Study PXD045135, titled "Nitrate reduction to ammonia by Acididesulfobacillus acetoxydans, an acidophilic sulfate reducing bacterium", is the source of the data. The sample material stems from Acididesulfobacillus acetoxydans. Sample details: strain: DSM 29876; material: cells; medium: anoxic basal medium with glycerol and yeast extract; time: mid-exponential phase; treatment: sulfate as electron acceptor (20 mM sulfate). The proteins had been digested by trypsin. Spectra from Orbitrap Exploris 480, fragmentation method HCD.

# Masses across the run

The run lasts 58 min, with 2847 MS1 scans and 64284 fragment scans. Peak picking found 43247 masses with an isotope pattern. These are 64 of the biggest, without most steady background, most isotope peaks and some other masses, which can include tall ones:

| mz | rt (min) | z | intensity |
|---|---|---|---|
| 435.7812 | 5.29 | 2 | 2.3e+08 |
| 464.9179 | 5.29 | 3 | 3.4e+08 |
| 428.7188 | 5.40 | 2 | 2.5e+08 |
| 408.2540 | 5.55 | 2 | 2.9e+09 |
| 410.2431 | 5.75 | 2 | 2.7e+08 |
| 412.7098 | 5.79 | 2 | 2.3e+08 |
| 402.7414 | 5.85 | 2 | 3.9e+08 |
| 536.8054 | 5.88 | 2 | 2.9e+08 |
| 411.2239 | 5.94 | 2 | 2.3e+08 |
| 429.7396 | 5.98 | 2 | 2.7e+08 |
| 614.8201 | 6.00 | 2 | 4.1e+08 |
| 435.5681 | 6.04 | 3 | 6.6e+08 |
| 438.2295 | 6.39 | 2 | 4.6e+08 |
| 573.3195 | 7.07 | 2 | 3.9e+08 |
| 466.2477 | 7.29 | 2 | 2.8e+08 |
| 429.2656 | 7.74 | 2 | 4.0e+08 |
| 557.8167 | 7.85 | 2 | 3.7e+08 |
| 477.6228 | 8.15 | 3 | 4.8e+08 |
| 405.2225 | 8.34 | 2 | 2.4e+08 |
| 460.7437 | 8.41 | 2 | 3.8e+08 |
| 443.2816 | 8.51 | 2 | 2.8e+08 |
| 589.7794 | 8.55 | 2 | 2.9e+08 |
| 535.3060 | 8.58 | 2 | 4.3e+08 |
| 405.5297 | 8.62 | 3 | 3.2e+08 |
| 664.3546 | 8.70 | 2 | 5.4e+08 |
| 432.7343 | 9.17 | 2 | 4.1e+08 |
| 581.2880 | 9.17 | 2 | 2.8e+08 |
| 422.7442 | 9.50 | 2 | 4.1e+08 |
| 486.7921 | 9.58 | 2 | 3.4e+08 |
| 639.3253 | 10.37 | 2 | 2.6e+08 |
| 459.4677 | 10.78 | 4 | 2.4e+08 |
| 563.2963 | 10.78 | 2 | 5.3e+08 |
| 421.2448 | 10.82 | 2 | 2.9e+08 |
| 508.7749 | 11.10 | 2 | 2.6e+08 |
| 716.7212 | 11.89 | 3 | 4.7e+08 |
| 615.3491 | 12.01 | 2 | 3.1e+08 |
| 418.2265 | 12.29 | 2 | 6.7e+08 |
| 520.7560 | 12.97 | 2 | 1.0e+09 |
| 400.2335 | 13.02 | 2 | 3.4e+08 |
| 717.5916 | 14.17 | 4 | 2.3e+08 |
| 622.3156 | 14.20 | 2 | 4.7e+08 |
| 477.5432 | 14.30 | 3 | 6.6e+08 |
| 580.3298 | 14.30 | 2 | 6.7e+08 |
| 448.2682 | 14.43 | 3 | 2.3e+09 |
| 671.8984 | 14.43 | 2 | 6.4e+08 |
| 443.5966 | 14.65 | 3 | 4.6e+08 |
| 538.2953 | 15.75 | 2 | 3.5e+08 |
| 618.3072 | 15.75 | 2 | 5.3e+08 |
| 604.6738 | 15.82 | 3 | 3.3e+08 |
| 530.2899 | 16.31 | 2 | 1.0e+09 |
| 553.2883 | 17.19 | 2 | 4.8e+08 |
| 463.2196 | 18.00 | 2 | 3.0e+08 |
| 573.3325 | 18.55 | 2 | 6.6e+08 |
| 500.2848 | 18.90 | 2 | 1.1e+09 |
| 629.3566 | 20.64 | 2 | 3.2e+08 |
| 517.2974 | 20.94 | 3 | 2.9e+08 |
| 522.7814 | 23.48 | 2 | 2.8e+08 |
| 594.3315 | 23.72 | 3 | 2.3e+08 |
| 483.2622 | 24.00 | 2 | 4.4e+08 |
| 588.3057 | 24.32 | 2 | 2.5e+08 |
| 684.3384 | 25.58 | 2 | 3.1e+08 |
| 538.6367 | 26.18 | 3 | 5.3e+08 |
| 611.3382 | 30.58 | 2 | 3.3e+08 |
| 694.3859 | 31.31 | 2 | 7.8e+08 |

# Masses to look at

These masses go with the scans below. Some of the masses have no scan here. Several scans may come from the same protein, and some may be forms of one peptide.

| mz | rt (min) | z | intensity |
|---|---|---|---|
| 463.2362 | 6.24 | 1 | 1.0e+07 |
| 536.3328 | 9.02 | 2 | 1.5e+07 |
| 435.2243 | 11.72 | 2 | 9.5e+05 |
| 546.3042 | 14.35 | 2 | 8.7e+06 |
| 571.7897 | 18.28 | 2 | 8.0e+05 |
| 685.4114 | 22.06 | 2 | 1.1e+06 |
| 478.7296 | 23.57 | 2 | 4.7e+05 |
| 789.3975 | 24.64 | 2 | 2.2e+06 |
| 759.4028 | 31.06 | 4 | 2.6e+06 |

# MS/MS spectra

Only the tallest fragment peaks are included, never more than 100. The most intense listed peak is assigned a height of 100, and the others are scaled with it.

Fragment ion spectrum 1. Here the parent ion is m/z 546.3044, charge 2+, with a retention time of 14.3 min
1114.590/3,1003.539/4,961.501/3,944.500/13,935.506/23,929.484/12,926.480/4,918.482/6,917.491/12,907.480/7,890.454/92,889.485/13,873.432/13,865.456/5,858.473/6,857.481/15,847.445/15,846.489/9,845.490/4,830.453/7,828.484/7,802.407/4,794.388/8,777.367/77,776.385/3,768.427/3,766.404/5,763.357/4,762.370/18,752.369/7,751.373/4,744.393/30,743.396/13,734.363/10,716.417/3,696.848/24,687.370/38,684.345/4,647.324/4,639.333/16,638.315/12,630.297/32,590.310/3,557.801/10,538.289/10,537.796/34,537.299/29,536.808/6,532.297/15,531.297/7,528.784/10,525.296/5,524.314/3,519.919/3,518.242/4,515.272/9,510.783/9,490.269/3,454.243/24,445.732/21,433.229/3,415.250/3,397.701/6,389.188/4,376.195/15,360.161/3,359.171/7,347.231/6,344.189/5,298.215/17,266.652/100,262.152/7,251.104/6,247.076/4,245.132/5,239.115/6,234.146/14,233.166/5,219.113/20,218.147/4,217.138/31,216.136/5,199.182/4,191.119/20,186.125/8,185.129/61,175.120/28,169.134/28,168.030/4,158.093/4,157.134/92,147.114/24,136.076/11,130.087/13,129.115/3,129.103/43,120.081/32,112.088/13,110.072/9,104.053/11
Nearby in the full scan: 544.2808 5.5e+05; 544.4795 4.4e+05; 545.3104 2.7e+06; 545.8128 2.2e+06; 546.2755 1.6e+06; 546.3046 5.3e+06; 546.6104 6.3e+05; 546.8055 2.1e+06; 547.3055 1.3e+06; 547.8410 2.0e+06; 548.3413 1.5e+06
Fragment annotation:
y4 2+: 266.652
y7-NH3: 890.454
a2: 157.134
y6-NH3: 777.367
b2: 185.129
p-NH3 2+: 537.796
imm(F): 120.081
y5-NH3: 630.297
p-H2O 2+: 537.299
y1: 175.120
y7 2+: 454.243
y7-NH3 2+: 445.732
b3: 298.215
y4: 532.297
y3: 376.195
imm(R-NH3): 112.088
b8: 917.491
y8 2+: 510.783
y4-NH3: 515.272
y6: 794.388
y2: 262.152
y7: 907.480
b7: 830.453
y3-NH3: 359.171
y6 2+: 397.701
y5: 647.324
y6-NH3 2+: 389.188
y8-NH3: 1003.539
y1-NH3: 158.093
imm(R): 129.115
b6: 716.417
y6-H2O: 776.385
Possible peptides: {"AILFDRNSR": 0.99}
From: Glycerol kinase (glpK, A0A8S0WKX7)

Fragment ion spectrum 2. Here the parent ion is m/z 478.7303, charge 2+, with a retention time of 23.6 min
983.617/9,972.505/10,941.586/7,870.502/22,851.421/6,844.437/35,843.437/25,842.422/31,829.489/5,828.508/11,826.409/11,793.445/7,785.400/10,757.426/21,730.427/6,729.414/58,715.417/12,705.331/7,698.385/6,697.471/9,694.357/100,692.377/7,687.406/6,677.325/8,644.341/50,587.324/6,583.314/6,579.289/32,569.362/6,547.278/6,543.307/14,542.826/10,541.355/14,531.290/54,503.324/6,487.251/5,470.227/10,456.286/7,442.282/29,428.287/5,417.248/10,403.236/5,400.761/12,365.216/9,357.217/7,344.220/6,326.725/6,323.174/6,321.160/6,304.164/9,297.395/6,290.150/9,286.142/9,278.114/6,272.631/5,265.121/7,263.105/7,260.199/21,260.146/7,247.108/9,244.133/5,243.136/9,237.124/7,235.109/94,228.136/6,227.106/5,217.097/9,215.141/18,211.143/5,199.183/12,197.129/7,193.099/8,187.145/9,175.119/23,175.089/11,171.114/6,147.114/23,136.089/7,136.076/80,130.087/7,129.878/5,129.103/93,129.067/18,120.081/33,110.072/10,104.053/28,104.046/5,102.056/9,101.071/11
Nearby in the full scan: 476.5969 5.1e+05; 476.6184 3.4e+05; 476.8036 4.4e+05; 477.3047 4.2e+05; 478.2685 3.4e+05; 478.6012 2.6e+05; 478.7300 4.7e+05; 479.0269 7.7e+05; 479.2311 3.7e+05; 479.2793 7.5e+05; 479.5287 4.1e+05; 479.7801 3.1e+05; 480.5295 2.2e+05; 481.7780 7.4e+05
Fragment annotation:
y5: 694.357
a2: 235.109
imm(Y): 136.076
y4: 531.290
imm(F): 120.081
y1: 175.119
y3: 417.248
y2: 304.164
imm(E): 102.056
y5-NH3: 677.325
b2: 263.105
Possible peptides: {"DFYNLER": 0.95}
From: Ribosomal silencing factor RsfS (rsfS, A0A8S0WKI3)
Further peaks fit a co-eluting peptide: MKIKDVIIENPEKDLK, 4+, precursor 479.03. Ions: y1 147.114, b2 260.146, y2 260.199, y4 503.324, b6 715.417, y6 729.414, b7 828.508, b8 941.586, y8 972.505

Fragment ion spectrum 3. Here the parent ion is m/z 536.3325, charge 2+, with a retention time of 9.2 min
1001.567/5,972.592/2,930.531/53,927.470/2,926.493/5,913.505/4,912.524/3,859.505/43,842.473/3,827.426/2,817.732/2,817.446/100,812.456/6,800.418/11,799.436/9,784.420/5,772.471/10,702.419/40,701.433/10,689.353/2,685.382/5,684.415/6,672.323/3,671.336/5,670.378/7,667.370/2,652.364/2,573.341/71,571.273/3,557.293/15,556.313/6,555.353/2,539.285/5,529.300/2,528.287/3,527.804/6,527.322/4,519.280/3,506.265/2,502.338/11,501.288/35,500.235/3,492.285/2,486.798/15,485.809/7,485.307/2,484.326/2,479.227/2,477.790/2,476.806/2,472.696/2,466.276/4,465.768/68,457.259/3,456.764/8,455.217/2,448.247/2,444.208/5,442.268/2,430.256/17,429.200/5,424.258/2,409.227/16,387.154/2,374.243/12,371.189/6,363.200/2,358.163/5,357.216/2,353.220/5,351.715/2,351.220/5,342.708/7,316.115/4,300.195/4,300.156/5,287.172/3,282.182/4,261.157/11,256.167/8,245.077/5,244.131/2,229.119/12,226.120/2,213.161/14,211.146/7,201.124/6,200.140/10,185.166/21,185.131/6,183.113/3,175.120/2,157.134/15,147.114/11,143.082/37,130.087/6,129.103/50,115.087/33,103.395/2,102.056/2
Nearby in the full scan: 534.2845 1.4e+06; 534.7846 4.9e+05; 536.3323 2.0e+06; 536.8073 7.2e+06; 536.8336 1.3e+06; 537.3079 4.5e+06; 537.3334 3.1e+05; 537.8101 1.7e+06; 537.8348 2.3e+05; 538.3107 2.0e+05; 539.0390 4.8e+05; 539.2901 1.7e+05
Fragment annotation:
y5: 573.341
y8: 859.505
a2: 185.166
y8 2+: 430.256
y9 2+: 486.798
b2: 213.161
y6: 701.433
y7: 772.471
y6-NH3 2+: 342.708
y6-NH3: 684.415
y5-NH3: 556.313
y6 2+: 351.220
b4-H2O: 353.220
p-H2O 2+: 527.322
b3: 300.195
b3-H2O: 282.182
y5 2+: 287.172
y8-NH3: 842.473
b9 2+: 476.806
y9-H2O 2+: 477.790
y3: 363.200
y1-H2O: 102.056
y9: 972.592
Possible peptides: {"VLSAKPLSRT": 0.99}
From: Glycerol kinase (glpK, A0A8S0WKX7)
Further peaks fit a co-eluting peptide: AALDEAKLNK, 2+, precursor 536.81. Ions: b2 143.082, y1 147.114, b3 256.167, y2 261.157, y3 374.243, b5 500.235, y4 502.338, b6 571.273, y6 702.419, b8 812.456, y7 817.446, b9 926.493, y8 930.531, y9 1001.567

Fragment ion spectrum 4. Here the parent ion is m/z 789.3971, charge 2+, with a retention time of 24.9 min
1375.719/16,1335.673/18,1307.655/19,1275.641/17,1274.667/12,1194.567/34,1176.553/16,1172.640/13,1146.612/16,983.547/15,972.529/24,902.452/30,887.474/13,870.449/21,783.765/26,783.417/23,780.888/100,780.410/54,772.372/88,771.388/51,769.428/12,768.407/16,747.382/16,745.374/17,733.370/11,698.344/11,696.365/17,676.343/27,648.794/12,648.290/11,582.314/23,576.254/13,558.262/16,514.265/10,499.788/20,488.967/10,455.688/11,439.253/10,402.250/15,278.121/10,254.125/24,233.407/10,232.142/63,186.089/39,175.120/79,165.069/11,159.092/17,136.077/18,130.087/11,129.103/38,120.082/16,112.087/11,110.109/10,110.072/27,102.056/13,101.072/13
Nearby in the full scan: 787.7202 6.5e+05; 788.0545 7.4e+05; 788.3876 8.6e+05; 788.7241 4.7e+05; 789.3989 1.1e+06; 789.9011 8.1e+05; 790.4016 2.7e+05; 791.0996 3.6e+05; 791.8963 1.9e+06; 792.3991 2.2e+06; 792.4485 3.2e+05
Fragment annotation:
p-NH3 2+: 780.888
y1: 175.120
y2: 232.142
p-H2O 2+: 780.410
y10: 1194.567
y8: 902.452
b5: 676.343
b2-NH3: 254.125
y11: 1307.655
imm(Y): 136.077
imm(W): 159.092
b9: 1176.553
y4: 402.250
imm(Q): 101.072
imm(E): 102.056
imm(R-NH3): 112.087
b6: 733.370
y5-NH3: 514.265
Possible peptides: {"NRLYEGWQEAVGR": 0.99}
From: Glycerol kinase (glpK, A0A8S0WKX7)

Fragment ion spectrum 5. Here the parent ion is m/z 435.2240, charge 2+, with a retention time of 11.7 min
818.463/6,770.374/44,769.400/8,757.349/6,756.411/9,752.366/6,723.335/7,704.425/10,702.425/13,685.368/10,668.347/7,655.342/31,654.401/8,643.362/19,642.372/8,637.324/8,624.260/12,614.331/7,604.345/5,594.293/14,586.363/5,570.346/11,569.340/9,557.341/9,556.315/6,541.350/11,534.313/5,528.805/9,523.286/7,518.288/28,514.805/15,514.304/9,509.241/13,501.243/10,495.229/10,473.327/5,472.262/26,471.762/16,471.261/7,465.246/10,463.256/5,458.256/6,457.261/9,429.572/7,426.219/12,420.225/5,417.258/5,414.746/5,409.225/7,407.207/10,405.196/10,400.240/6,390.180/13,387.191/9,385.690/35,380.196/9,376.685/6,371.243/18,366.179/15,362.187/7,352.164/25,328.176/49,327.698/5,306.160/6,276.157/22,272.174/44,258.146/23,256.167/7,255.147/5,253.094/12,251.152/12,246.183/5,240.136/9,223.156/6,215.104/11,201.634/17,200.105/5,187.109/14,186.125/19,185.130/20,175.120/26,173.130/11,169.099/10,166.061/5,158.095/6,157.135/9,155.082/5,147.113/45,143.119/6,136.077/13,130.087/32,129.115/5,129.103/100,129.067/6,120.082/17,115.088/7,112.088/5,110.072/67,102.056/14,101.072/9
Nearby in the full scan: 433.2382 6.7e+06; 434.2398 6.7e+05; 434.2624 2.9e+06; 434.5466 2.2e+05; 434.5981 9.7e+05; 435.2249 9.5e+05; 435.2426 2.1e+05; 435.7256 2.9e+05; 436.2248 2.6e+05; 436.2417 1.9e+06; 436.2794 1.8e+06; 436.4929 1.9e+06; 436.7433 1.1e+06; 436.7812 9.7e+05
Fragment annotation:
y1-H2O: 129.103
imm(H): 110.072
y5 2+: 328.176
y1: 147.113
y6: 770.374
y6 2+: 385.690
y1-NH3: 130.087
y5: 655.342
y4: 518.288
b3: 352.164
y2-H2O: 258.146
y2: 276.157
int DHL: 366.179
b5: 594.293
a2: 187.109
imm(E): 102.056
int HLEE: 509.241
p-H2O 2+: 426.219
b2: 215.104
b4: 465.246
y3: 405.196
int HLE: 380.196
y3-H2O: 387.191
int HLE-H2O: 362.187
b6: 723.335
y6-H2O: 752.366
y6-H2O 2+: 376.685
Possible peptides: {"VDHLEEK": 0.99}
From: Ribosomal silencing factor RsfS (rsfS, A0A8S0WKI3)

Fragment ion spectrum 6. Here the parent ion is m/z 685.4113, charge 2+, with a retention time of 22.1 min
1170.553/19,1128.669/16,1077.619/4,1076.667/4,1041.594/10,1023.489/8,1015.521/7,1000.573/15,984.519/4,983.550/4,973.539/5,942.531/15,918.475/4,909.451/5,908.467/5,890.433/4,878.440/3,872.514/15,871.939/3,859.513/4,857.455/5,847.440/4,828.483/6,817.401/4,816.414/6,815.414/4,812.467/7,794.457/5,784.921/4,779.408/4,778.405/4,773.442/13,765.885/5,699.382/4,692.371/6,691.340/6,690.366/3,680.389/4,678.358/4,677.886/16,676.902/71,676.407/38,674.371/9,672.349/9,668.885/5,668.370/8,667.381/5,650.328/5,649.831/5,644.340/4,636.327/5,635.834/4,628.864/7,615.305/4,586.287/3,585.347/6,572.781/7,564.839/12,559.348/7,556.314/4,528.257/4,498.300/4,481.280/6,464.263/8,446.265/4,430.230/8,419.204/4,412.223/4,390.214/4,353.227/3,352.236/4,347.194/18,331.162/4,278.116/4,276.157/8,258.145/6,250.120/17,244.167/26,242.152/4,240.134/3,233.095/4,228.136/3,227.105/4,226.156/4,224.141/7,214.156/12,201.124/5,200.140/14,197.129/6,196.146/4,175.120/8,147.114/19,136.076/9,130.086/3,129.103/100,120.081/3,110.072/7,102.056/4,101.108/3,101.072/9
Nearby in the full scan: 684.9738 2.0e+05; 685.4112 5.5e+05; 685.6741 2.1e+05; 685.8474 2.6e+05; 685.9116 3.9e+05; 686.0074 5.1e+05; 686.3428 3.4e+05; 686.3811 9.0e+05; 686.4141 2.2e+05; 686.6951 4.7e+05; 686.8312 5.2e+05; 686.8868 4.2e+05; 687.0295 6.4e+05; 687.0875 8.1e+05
Fragment annotation:
y1-H2O: 129.103
p-NH3 2+: 676.902
p-H2O 2+: 676.407
y1: 147.114
y3: 347.194
y10: 1128.669
y8: 872.514
y9: 1000.573
y7: 773.442
y10 2+: 564.839
a2: 214.156
a1: 101.072
y6: 674.371
y2: 276.157
y5: 559.348
b2-H2O: 224.141
y2-H2O: 258.145
b4-NH3: 481.280
b2: 242.152
imm(E): 102.056
y9-NH3: 983.550
y4: 446.265
b3-H2O: 352.236
y1-NH3: 130.086
imm(K): 101.108
Possible peptides: {"QLKQVVDLVAEK": 0.99}
From: Ribosomal silencing factor RsfS (rsfS, A0A8S0WKI3)

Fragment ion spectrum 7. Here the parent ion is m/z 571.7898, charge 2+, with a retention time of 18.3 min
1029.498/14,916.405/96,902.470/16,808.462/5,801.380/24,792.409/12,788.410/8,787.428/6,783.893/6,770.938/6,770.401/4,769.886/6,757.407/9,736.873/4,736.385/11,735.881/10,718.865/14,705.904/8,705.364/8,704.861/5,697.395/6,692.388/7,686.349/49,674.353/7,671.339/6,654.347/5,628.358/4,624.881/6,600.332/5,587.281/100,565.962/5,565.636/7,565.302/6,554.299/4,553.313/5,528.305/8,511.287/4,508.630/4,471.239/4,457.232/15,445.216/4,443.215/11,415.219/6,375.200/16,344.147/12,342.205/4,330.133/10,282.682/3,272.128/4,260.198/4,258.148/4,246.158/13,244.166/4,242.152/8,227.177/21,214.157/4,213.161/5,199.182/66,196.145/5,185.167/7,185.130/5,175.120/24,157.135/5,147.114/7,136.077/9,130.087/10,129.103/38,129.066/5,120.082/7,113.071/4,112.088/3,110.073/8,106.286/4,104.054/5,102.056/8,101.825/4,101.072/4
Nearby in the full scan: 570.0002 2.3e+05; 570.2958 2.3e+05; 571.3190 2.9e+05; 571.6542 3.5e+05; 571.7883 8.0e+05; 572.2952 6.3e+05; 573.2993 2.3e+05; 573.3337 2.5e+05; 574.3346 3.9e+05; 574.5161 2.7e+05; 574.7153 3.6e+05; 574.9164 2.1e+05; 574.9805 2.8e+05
Fragment annotation:
y5: 587.281
y8: 916.405
a2: 199.182
y6: 686.349
y7: 801.380
y1: 175.120
b2: 227.177
y3: 375.200
b4: 457.232
y9: 1029.498
y2: 246.158
int LDD: 344.147
int LDDV: 443.215
int DDV: 330.133
imm(E): 102.056
b3: 342.205
imm(R-NH3): 112.088
Possible peptides: {"LLDDVPDEAR": 0.99}
From: dITP/XTP pyrophosphatase (DEACI_0113, A0A8S0XUJ2)

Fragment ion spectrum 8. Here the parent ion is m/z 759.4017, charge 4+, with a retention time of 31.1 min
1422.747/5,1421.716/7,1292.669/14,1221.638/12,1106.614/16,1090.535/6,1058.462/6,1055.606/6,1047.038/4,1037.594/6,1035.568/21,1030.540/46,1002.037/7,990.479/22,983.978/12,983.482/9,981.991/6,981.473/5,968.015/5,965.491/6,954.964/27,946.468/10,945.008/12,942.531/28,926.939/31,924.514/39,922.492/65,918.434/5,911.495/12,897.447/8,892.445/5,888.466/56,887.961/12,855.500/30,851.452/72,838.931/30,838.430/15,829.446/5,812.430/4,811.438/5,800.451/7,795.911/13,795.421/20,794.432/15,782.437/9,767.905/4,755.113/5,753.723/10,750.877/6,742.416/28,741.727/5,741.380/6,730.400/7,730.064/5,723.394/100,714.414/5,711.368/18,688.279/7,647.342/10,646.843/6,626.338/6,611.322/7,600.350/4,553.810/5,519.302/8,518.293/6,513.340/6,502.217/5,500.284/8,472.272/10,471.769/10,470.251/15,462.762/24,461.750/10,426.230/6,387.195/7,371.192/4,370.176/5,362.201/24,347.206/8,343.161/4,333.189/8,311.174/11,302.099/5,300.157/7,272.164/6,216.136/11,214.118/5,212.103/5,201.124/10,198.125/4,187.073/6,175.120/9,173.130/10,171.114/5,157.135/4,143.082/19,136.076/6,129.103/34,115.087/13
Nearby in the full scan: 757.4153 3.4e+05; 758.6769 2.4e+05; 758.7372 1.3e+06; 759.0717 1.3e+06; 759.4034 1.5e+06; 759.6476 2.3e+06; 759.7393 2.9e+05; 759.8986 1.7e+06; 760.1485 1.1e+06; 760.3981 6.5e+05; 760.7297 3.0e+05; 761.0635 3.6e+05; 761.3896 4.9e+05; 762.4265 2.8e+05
Fragment annotation:
y7: 723.394
y9: 851.452
y10: 922.492
b10-H2O: 924.514
b9: 855.500
b10: 942.531
b8: 742.416
y20 2+: 954.964
b10-H2O 2+: 462.762
y7 2+: 362.201
y21 2+: 990.479
y11: 1035.568
b2: 143.082
y15 2+: 711.368
y12: 1106.614
y4: 470.251
y8: 794.432
y14: 1292.669
a2: 115.087
y13: 1221.638
y10 2+: 461.750
int IS: 201.124
b10 2+ iso1: 472.272
int IS-CO: 173.130
b10 2+: 471.769
y1: 175.120
b11-H2O 2+: 519.302
y19 2+: 897.447
y3: 333.189
int LAD: 300.157
y13 2+: 611.322
y15: 1421.716
y11 2+: 518.293
int TGL: 272.164
b16 2+: 750.877
y9 2+: 426.230
y23 2+: 1090.535
int AD: 187.073
b11: 1055.606
y14 2+: 646.843
b11-H2O: 1037.594
y6: 626.338
a8: 714.414
int GL: 171.114
b3: 214.118
int ADD: 302.099
y12 2+: 553.810
y21-H2O 2+: 981.473
y16 2+: 767.905
int GLEA: 371.192
b4: 343.161
Possible peptides: {"AAAEKTGLISLADDSGLEADALAGAPGVHSAR": 0.90}
From: dITP/XTP pyrophosphatase (DEACI_0113, A0A8S0XUJ2)

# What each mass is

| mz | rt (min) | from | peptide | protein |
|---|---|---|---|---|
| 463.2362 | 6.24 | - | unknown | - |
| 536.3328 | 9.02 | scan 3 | VLSAKPLSRT | glpK |
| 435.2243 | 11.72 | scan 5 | VDHLEEK | rsfS |
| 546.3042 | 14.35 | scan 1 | AILFDRNSR | glpK |
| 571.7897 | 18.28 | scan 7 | LLDDVPDEAR | dITP/XTP pyrophosphatase (A0A8S0XUJ2) |
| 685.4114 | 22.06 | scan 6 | QLKQVVDLVAEK | rsfS |
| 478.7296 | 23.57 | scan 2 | DFYNLER | rsfS |
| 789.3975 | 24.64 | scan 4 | NRLYEGWQEAVGR | glpK |
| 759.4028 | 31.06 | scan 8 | AAAEKTGLISLADDSGLEADALAGAPGVHSAR | dITP/XTP pyrophosphatase (A0A8S0XUJ2) |

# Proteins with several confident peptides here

- Scans 1, 3 and 4: 3 peptides of Glycerol kinase (glpK, A0A8S0WKX7). These scans cover residues 18-26 and 479-501 of its 501 residues.
- Scans 2, 5 and 6: 3 peptides of Ribosomal silencing factor RsfS (rsfS, A0A8S0WKI3). These scans cover residues 9-20, 55-61 and 99-105 of its 115 residues.
- Scans 7 and 8: 2 peptides of dITP/XTP pyrophosphatase (DEACI_0113, A0A8S0XUJ2). These scans cover residues 59-90 and 108-117 of its 205 residues.